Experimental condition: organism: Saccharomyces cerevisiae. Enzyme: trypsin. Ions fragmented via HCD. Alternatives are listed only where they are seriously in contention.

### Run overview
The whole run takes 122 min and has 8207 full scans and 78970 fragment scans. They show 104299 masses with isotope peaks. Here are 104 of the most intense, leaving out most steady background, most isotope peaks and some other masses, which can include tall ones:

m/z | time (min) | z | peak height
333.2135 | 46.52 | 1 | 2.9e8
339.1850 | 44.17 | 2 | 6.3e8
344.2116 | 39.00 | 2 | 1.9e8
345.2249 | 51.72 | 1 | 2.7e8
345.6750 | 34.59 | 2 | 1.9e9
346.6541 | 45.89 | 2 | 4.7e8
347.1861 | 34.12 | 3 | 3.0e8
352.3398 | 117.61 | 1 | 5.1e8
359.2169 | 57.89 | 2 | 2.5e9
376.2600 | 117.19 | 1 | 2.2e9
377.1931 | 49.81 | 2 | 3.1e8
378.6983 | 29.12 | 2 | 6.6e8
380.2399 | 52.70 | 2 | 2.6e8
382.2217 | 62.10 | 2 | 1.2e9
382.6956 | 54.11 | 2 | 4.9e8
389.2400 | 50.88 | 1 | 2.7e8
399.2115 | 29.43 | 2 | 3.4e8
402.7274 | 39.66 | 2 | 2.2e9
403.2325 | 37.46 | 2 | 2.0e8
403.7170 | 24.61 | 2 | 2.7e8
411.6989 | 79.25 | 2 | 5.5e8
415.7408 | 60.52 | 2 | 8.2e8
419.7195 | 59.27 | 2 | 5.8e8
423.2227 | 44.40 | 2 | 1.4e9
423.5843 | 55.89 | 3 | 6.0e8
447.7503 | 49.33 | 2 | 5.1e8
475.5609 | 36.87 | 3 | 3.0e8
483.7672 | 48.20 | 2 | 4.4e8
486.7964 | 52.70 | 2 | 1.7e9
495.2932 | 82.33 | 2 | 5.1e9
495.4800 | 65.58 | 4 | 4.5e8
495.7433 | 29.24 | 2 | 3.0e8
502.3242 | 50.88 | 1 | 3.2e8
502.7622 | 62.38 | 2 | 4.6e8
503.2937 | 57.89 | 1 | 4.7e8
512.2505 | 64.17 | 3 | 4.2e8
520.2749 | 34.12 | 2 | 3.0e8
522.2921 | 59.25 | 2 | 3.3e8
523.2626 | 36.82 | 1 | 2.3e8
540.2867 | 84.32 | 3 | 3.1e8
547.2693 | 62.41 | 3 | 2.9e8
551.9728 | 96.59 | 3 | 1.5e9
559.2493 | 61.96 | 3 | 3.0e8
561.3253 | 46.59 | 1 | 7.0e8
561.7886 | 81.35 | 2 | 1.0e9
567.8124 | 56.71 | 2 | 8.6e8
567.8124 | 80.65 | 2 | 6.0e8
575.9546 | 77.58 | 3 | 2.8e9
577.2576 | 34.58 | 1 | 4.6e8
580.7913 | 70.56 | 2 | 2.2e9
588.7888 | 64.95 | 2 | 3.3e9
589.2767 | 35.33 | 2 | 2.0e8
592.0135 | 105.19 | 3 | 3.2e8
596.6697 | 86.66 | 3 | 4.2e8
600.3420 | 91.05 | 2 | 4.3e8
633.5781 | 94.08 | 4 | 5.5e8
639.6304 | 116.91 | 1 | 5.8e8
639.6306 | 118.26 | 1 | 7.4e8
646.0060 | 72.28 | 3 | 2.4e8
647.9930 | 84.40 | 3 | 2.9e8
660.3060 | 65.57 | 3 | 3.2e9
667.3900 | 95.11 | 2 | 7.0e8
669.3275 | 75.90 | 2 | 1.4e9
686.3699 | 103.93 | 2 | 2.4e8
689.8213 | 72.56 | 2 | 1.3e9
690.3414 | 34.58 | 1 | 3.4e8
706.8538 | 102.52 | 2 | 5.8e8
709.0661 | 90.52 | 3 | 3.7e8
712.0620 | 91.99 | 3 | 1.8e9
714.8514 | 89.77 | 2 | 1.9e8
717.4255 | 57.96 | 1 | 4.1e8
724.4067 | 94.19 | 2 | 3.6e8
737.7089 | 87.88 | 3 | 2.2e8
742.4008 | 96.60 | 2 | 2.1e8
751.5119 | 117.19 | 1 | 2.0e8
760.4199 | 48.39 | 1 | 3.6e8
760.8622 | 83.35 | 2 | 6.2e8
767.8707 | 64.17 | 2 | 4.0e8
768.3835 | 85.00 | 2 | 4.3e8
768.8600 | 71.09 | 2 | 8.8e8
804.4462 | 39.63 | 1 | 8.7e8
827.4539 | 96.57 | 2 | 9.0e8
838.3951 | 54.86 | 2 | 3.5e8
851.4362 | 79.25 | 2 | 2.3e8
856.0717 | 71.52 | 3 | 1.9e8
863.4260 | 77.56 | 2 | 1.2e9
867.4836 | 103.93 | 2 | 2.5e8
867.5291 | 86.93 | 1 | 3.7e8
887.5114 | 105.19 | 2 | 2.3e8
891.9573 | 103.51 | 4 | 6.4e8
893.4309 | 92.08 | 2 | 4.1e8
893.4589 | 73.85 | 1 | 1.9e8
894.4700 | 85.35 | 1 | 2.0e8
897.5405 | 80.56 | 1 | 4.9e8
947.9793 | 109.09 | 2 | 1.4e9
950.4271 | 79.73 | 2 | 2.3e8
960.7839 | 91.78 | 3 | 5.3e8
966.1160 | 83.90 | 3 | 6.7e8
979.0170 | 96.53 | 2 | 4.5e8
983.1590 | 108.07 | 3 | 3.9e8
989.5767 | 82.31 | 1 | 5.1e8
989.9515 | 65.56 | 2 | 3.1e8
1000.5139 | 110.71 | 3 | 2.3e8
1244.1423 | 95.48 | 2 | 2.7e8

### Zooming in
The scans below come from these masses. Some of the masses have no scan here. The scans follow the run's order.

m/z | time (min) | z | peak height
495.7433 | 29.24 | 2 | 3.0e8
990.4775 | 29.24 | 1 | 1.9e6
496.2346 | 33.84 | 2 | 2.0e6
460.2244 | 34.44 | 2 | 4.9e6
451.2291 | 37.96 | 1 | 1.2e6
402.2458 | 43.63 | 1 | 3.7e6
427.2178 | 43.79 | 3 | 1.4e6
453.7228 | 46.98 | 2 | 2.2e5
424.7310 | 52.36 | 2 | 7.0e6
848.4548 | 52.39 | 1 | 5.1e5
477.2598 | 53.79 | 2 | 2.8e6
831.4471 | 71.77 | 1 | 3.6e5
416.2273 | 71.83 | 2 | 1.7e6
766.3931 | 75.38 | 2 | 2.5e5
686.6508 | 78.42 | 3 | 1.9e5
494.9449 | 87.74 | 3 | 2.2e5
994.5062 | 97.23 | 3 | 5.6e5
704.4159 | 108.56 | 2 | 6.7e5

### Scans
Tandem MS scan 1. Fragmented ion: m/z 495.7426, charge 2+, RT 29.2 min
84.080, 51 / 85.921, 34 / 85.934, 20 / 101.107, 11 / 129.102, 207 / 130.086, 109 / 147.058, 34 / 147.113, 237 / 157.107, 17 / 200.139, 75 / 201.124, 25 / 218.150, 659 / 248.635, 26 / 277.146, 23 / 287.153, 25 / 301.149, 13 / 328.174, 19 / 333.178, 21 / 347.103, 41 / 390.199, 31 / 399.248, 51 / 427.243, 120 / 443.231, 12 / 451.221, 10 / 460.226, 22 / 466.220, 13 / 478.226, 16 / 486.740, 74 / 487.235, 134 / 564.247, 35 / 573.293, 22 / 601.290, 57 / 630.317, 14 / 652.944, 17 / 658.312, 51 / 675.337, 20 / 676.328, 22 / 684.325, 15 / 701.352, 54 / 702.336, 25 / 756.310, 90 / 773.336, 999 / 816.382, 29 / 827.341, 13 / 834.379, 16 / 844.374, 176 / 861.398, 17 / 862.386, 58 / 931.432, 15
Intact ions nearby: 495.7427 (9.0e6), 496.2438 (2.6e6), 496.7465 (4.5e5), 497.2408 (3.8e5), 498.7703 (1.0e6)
Matched peaks: y1+ +K (147.113), y2+ +A (218.150), y3+ +D (333.178), y4+ +G (390.199), y5+ +C[+71.0371] (564.247), y8+ +GNV (834.379), b3+ +RGN (328.174), b4+ +V (427.243), b5+ +C[+71.0371] (601.290), b5++ (301.149), b6+ +G (658.312), b7+ +D (773.336), b8+ +A (844.374), y1-H2O+ (129.102), y1-NH3+ (130.086), y2-H2O+ (200.139), y2-NH3+ (201.124), b7-NH3+ (756.310), b8-NH3+ (827.341), a4+ (399.248), a5+ (573.293), a6+ (630.317), a8+ (816.382), parent-H2O++ (486.740), parent-NH3++ (487.235), internal-C[+71.0371]GD (347.103), imm(K-NH3) (84.080), imm(K) (101.107)
Shortlist:
1. RGNVC[+71.0371]GDAK - good, 90%

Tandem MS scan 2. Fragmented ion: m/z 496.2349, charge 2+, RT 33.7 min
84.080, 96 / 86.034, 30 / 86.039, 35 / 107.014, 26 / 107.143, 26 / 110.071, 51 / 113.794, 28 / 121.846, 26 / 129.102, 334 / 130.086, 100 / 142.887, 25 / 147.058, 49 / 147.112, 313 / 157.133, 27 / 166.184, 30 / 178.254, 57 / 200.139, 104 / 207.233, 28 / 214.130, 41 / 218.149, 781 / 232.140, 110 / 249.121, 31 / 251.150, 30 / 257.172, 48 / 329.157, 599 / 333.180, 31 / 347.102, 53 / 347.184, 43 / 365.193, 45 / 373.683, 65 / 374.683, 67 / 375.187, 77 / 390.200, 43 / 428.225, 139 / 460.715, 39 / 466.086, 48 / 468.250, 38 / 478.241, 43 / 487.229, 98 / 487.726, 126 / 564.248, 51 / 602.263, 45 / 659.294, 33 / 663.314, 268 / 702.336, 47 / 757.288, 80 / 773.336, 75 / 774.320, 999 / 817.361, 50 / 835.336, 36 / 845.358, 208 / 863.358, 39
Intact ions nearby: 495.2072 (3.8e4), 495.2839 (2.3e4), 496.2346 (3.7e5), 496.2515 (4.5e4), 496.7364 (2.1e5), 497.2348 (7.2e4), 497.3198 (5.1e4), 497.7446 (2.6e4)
Compared with scan 1, this peptide measures about 0.98 Da heavier. Shared peaks include that scan's y1+, y2+, y3+, y4+ and y5+. Moved by the same mass: scan 1's b3+ to 329.157, b4+ to 428.225, b6+ to 659.294, b7+ to 774.320, b8+ to 845.358.
Matched peaks: y1+ +K (147.112), y2+ +A (218.149), y3+ +D (333.180), y4+ +G (390.200), y5+ +C[+71.0371] (564.248), y6+ +V (663.314), b2+ +RG (214.130), b3+ +N[+0.9840] (329.157), b4+ +V (428.225), b6+ +C[+71.0371]G (659.294), b7+ +D (774.320), b8+ +A (845.358), y1-H2O+ (129.102), y1-NH3+ (130.086), y2-H2O+ (200.139), y8-H2O+ (817.361), b7-NH3+ (757.288), parent-H2O++ (487.229), parent-NH3++ (487.726), internal-C[+71.0371]GD (347.102), imm(K-NH3) (84.080)
Shortlist:
1. RGN[+0.9840]VC[+71.0371]GDAK - good, 90%

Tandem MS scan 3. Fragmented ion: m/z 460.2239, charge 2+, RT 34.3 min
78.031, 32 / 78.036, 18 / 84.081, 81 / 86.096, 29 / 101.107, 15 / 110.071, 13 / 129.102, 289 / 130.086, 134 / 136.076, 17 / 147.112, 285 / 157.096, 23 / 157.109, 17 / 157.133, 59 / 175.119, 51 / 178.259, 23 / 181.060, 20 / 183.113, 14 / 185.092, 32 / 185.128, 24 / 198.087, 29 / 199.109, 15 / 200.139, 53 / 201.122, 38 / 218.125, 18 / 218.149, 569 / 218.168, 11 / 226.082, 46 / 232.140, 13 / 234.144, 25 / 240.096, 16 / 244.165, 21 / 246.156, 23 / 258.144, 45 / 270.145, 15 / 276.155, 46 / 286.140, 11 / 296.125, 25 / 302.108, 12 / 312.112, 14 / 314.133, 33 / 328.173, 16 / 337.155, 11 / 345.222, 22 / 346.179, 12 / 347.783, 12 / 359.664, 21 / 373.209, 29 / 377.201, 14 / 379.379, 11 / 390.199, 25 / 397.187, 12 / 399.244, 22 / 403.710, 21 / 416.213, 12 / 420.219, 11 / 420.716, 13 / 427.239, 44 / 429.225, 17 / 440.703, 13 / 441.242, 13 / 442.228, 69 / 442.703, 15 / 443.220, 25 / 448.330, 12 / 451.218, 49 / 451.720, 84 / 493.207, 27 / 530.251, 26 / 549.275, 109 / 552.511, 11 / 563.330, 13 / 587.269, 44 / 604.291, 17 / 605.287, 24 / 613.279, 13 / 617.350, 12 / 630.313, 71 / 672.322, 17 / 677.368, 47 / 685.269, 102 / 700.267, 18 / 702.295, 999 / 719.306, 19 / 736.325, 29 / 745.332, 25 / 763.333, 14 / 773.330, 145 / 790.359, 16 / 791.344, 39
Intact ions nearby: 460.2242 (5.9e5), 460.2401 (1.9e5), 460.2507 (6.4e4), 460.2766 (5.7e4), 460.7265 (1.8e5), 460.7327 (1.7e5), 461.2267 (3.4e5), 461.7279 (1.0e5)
Against scan 1, this peptide measures about 71.04 Da lighter. Shared peaks include that scan's b3+, b4+, y1+, y2+ and y4+. Shifted by that mass: that scan's b5+ to 530.251, b6+ to 587.269, b7+ to 702.295, b8+ to 773.330, y5+ to 493.207.
Matched peaks: y1+ +K (147.112), y2+ +A (218.149), y4+ +GD (390.199), y5+ +C (493.207), y8+ +GNV (763.333), b3+ +RGN (328.173), b4+ +V (427.239), b5+ +C (530.251), b6+ +G (587.269), b7+ +D (702.295), b8+ +A (773.330), y1-H2O+ (129.102), y1-NH3+ (130.086), y2-H2O+ (200.139), y2-NH3+ (201.122), y8-H2O+ (745.332), b7-NH3+ (685.269), a4+ (399.244), parent-H2O++ (451.218), imm(K-NH3) (84.081), imm(K) (101.107)
Shortlist:
1. RGNVCGDAK - good, 90%

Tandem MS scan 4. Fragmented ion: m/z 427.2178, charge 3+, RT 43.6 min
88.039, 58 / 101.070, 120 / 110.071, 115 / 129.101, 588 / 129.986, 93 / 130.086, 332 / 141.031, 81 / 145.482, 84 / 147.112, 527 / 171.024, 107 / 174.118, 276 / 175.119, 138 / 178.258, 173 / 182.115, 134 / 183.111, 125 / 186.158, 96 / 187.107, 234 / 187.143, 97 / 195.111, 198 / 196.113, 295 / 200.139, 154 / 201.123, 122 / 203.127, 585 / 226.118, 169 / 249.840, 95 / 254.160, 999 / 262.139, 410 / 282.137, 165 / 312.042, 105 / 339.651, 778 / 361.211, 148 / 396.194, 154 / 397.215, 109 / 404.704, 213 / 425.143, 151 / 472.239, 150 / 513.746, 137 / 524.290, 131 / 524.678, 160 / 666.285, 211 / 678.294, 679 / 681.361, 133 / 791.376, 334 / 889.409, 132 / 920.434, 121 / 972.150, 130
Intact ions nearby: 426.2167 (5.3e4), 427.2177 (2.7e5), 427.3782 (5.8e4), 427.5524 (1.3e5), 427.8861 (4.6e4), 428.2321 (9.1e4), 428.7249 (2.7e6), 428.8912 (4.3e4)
Matched peaks: y1+ +K (147.112), y2+ +D (262.139), y3+ +V (361.211), y9++ (513.746), b2+ +RP (254.160), b3++ +H (196.113), b5++ +GD (282.137), b6+ +D (678.294), b6++ (339.651), b7+ +L (791.376), b7++ (396.194), y1-H2O+ (129.101), y1-NH3+ (130.086), y4-NH3+ (472.239), b3-H2O++ (187.107), internal-HGDD (425.143), imm(D) (88.039), imm(Q) (101.070), imm(H) (110.071)
Shortlist:
1. RPHGDDLQVDK - firm, 99%

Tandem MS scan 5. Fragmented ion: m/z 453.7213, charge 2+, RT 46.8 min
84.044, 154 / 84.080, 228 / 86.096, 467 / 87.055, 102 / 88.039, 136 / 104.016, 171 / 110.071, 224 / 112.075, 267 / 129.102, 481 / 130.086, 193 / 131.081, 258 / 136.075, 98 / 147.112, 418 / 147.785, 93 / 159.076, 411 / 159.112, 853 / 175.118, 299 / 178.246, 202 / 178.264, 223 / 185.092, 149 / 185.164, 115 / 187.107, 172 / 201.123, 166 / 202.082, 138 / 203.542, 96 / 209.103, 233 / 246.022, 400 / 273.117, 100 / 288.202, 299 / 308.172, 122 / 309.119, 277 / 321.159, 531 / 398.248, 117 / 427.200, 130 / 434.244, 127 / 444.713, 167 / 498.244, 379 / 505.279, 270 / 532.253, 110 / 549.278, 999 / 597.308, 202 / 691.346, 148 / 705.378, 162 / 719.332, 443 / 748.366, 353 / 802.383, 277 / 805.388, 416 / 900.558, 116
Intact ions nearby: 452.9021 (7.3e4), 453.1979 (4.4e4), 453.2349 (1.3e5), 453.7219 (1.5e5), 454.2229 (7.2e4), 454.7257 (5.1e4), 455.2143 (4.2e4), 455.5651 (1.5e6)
Matched peaks: y1+ +K (147.112), y2+ +C[+71.0371] (321.159), y3+ +L (434.244), y4+ +A (505.279), y6+ +GE (691.346), y7+ +G (748.366), y8+ +G (805.388), b2+ +TG (159.076), b4+ +GG (273.117), y1-H2O+ (129.102), y1-NH3+ (130.086), a2+ (131.081), parent-H2O++ (444.713), imm(E-H2O) (84.044), imm(K-NH3) (84.080), imm(L/I) (86.096)
Shortlist:
1. TGGGEALC[+71.0371]K - good, 90%

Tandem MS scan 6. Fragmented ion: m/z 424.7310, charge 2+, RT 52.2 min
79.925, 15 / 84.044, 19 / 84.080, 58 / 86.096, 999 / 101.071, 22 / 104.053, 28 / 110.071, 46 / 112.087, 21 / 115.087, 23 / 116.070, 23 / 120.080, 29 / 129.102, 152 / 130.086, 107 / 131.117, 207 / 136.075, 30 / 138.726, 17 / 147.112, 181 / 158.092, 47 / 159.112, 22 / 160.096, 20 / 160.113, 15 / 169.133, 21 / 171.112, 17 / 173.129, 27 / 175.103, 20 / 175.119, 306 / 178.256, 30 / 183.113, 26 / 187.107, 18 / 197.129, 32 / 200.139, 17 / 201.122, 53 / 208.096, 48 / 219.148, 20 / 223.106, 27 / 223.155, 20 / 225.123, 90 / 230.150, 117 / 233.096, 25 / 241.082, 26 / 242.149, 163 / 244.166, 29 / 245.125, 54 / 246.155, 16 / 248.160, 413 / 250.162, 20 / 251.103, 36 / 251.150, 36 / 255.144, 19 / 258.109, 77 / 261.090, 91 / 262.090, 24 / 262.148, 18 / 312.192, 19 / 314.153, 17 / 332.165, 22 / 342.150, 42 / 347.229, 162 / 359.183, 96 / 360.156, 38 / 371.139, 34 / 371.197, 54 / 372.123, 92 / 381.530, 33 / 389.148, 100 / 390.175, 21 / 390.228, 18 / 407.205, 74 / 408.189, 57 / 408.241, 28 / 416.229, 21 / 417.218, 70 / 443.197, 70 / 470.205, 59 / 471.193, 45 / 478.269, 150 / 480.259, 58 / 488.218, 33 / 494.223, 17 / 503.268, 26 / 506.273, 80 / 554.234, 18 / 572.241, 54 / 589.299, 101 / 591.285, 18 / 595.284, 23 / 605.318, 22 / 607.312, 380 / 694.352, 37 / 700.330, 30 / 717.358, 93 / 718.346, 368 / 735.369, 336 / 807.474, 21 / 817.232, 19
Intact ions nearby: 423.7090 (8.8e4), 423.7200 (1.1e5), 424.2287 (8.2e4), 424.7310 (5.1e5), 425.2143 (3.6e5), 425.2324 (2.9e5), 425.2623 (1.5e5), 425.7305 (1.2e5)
Matched peaks: y1+ +K (147.112), y2+ +T (248.160), y3+ +V (347.229), y4+ +M (478.269), y5+ +E (607.312), y6+ +Q (735.369), b2+ +IQ (242.149), y1-H2O+ (129.102), y1-NH3+ (130.086), y2-H2O+ (230.150), y5-H2O+ (589.299), y6-H2O+ (717.358), y6-NH3+ (718.346), y6-H2O++ (359.183), b2-NH3+ (225.123), internal-VT-CO (173.129), internal-VT-H2O (183.113), internal-VT (201.122), internal-EM-CO (233.096), internal-QE (258.109), internal-EM (261.090), internal-MVT-H2O (314.153), internal-MVT (332.165), internal-EMV-H2O (342.150), internal-EMV (360.156), internal-QEM-H2O (371.139), internal-QEM (389.148), internal-QEMV (488.218), imm(E-H2O) (84.044), imm(K-NH3) (84.080), imm(L/I) (86.096), imm(Q) (101.071), imm(M) (104.053)
Shortlist:
1. IQEMVTK - firm, 99%

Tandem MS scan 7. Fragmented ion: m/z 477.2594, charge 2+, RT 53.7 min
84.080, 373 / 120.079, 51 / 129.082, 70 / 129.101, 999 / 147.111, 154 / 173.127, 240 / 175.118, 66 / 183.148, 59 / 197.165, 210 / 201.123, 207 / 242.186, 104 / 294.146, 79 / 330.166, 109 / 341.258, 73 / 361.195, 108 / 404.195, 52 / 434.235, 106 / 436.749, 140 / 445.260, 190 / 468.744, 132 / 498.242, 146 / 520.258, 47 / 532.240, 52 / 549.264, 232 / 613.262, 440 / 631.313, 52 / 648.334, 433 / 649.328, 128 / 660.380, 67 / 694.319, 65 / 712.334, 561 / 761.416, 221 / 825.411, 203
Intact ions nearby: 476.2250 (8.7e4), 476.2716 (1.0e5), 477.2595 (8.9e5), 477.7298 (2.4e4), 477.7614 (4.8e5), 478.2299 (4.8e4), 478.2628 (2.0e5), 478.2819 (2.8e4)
Matched peaks: y1+ +K (147.111), y2+ +M[Oxidation] (294.146), y4+ +GF (498.242), y5+ +D (613.262), y6+ +V (712.334), y7+ +I (825.411), b2+ +KI (242.186), b3+ +V (341.258), b6+ +DGF (660.380), y1-H2O+ (129.101), y5-CH4SO+ (549.264), y6-CH4SO+ (648.334), y6-H2O+ (694.319), y7-CH4SO+ (761.416), parent-CH4SO++ (445.260), parent-NH3++ (468.744), imm(K-NH3) (84.080), imm(F) (120.079)
Shortlist:
1. KIVDGFM[Oxidation]K - firm, 99%

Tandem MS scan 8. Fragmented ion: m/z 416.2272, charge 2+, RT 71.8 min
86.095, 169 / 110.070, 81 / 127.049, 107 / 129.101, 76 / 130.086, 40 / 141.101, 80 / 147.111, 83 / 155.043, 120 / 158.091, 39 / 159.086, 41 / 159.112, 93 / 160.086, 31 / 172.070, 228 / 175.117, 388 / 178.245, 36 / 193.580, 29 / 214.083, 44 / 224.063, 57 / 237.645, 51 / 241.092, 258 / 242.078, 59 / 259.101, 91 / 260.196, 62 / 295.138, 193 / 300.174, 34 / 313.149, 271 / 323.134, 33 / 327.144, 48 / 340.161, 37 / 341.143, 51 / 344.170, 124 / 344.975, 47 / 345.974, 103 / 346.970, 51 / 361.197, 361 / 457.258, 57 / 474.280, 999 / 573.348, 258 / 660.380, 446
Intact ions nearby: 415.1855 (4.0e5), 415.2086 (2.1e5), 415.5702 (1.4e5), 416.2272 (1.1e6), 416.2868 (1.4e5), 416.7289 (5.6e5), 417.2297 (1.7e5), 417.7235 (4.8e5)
Matched peaks: y1+ +R (175.117), y2+ +W (361.197), y3+ +I (474.280), y4+ +V (573.348), y5+ +S (660.380), b2+ +GN (172.070), b3+ +S (259.101), y1-NH3+ (158.091), y2-NH3+ (344.170), y3-NH3+ (457.258), b2-NH3+ (155.043), b3-H2O+ (241.092), b3-NH3+ (242.078), b4-H2O+ (340.161), b4-NH3+ (341.143), imm(L/I) (86.095)
Shortlist:
1. GNSVIWR - firm, 99%

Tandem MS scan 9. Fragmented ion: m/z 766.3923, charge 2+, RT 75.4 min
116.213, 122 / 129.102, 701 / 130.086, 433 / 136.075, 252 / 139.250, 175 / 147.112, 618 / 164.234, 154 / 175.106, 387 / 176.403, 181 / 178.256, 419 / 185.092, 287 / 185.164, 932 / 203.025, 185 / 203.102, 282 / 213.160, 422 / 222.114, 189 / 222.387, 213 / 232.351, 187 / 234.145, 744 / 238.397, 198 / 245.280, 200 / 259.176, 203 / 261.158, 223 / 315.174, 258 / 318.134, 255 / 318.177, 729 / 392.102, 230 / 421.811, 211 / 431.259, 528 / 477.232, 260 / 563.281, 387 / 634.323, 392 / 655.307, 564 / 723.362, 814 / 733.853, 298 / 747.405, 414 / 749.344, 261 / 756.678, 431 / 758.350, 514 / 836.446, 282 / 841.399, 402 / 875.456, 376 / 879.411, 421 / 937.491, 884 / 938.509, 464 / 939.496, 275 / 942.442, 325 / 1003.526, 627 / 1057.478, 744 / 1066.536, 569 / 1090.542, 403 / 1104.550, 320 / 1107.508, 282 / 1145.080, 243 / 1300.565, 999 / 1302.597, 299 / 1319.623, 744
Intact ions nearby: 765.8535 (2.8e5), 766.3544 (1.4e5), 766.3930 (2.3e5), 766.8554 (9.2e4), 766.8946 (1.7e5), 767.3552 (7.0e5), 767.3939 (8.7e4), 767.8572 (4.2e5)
Matched peaks: y1+ +K (147.112), y4+ +EC[+71.0371]I (563.281), y5+ +A (634.323), y6+ +L (747.405), y7+ +Q (875.456), y9+ +GA (1003.526), y10+ +S (1090.542), y12+ +DN (1319.623), b2+ +VI (213.160), y1-H2O+ (129.102), y1-NH3+ (130.086), y12-NH3+ (1302.597), a2+ (185.164)
Shortlist:
1. VIDNSGAQLAEC[+71.0371]IK - good, 90%

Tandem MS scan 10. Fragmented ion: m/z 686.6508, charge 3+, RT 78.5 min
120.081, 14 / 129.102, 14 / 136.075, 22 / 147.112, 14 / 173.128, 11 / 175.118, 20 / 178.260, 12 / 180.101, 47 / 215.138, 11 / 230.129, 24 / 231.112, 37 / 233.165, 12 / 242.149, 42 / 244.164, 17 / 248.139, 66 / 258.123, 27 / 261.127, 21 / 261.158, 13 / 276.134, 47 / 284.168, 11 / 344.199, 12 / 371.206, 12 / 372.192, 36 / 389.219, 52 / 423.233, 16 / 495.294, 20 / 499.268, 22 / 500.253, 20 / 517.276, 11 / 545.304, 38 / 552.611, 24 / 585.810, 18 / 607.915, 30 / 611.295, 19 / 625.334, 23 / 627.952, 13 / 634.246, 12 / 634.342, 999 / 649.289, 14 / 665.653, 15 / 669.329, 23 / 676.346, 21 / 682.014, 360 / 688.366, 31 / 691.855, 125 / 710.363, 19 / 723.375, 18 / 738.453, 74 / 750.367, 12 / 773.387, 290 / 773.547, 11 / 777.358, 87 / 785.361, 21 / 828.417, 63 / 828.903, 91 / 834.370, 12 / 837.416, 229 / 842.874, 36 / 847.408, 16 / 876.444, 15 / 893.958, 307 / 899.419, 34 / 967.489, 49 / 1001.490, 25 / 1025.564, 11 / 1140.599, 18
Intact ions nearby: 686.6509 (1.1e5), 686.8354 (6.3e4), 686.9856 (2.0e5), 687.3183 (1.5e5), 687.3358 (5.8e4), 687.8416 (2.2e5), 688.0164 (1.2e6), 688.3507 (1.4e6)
Matched peaks: y1+ +R (175.118), y4+ +WSY (611.295), y5+ +V (710.363), y12++ (785.361), y13++ +D (842.874), y14++ +I (899.419), b2+ +LM[Oxidation] (261.127), y13-NH3++ (834.370), imm(Y) (136.075)
Shortlist:
1. LM[Oxidation]IDDDSKNYHVWSYR - good, 90%

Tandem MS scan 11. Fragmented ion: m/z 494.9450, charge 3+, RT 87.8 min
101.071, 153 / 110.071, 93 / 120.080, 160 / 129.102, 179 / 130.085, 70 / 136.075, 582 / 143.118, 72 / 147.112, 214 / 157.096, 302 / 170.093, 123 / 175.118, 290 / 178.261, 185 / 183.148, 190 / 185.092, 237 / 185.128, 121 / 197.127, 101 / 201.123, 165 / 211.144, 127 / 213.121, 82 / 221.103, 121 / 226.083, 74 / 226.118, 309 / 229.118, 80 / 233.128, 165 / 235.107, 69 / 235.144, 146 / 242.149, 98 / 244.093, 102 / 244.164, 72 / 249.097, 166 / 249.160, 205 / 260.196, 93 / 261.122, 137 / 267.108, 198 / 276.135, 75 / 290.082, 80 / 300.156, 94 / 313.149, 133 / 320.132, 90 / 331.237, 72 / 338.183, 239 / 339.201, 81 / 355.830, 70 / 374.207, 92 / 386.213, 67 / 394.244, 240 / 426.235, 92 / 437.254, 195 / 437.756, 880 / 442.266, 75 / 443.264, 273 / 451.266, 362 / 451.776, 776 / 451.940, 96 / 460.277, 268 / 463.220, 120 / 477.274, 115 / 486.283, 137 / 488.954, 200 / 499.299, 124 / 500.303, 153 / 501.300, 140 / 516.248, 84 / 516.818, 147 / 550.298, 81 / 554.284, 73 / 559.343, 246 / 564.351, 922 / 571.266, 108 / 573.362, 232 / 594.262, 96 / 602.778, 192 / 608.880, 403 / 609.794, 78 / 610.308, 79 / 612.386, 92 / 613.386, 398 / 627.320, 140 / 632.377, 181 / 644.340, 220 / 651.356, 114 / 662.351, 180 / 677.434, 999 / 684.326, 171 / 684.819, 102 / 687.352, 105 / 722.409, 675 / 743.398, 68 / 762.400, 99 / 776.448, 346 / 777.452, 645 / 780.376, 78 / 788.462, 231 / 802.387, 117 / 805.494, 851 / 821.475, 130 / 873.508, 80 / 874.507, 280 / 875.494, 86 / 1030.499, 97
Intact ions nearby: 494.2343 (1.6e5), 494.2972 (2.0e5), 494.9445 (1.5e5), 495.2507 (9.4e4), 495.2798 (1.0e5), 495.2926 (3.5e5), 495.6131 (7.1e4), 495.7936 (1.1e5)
Matched peaks: y1+ +K (147.112), y2+ +I (260.196), y3+ +A (331.237), y4+ +E (460.277), y5+ +V (559.343), y6+ +Y (722.409), y7+ +V (821.475), b6+ (662.351), y1-H2O+ (129.102), y1-NH3+ (130.085), y4-H2O+ (442.266), b2-NH3+ (211.144), b6-H2O+ (644.340), b7-H2O+ (743.398), imm(F) (120.080), imm(Y) (136.075)
Shortlist:
1. VKDFATVYVEAIK - firm, 99%
Probable second peptide in the scan: SPQLLIYR [z=2] - y1+ (175.118), b2+ (185.092), b3+ (313.149), y2+ (338.183), b4+ (426.235), y3+ (451.266), y4+ (564.351), y5+ (677.434), y6+ (805.494)

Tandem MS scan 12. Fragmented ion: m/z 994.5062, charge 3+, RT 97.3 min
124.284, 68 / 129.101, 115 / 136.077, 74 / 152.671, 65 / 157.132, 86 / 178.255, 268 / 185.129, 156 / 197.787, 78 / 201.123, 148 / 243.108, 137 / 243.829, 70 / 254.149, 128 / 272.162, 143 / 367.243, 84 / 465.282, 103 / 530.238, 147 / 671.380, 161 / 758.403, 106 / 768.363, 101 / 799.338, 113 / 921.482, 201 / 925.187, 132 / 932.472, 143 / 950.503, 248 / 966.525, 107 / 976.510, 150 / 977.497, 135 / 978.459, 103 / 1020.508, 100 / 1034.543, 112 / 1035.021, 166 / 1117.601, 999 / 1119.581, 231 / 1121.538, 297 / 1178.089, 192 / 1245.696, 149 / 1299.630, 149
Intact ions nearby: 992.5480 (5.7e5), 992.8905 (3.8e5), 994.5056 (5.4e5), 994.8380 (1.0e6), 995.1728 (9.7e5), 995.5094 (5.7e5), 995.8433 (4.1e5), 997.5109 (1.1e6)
Matched peaks: y6+ (671.380), y8+ +YS (921.482), y10+ +PV (1117.601), y11+ +K (1245.696), y19++ (1121.538), y20++ +L (1178.089), b2+ +AI (185.129), b3+ +S (272.162), b3-H2O+ (254.149), a2+ (157.132), internal-IS (201.123), internal-NQ (243.108), internal-NQLC[+71.0371] (530.238), imm(Y) (136.077)
Shortlist:
1. AISLNQLC[+71.0371]SDELSQYKPVYSPQLSAR - good, 90%

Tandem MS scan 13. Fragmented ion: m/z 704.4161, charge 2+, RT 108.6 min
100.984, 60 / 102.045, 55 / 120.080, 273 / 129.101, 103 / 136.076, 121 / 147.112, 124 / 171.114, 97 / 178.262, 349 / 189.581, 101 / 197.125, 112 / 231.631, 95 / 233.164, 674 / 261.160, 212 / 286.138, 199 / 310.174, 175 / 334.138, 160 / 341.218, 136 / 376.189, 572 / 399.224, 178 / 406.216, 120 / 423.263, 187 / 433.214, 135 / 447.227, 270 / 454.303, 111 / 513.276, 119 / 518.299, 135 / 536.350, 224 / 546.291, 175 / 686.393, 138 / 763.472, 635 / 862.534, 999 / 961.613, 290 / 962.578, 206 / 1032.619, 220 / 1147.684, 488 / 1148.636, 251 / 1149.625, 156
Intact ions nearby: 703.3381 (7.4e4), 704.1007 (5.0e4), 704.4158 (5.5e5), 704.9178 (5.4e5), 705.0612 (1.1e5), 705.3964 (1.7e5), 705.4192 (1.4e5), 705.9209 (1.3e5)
Matched peaks: y1+ +K (147.112), y2+ +Y (310.174), y3+ +L (423.263), y4+ +L (536.350), y7+ +GAV (763.472), y8+ +V (862.534), y9+ +V (961.613), y11+ +DA (1147.684), b2+ +LF (261.160), b3+ +D (376.189), b4+ +A (447.227), b5+ +V (546.291), y1-H2O+ (129.101), a2+ (233.164), a5+ (518.299), internal-AV (171.114), internal-DAV (286.138), internal-FDA (334.138), internal-GAVL (341.218), imm(F) (120.080), imm(Y) (136.076)
Shortlist:
1. LFDAVVGAVLLYK - firm, 99%

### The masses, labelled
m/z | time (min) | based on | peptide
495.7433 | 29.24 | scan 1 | RGNVC[+71.0371]GDAK
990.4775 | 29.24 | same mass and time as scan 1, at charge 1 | RGNVC[+71.0371]GDAK
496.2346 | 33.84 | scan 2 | RGN[+0.9840]VC[+71.0371]GDAK
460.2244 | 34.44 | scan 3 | RGNVCGDAK
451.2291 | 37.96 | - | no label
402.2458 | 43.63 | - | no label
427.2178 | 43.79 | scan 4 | RPHGDDLQVDK
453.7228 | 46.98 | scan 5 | TGGGEALC[+71.0371]K
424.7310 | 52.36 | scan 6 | IQEMVTK
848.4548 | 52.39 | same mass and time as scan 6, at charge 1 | IQEMVTK
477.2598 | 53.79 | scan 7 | KIVDGFM[Oxidation]K
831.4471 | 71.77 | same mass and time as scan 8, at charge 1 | GNSVIWR
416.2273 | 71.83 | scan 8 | GNSVIWR
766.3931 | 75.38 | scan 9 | VIDNSGAQLAEC[+71.0371]IK
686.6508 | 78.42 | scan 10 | LM[Oxidation]IDDDSKNYHVWSYR
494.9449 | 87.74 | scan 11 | VKDFATVYVEAIK
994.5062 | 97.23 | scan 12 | AISLNQLC[+71.0371]SDELSQYKPVYSPQLSAR
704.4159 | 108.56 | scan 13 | LFDAVVGAVLLYK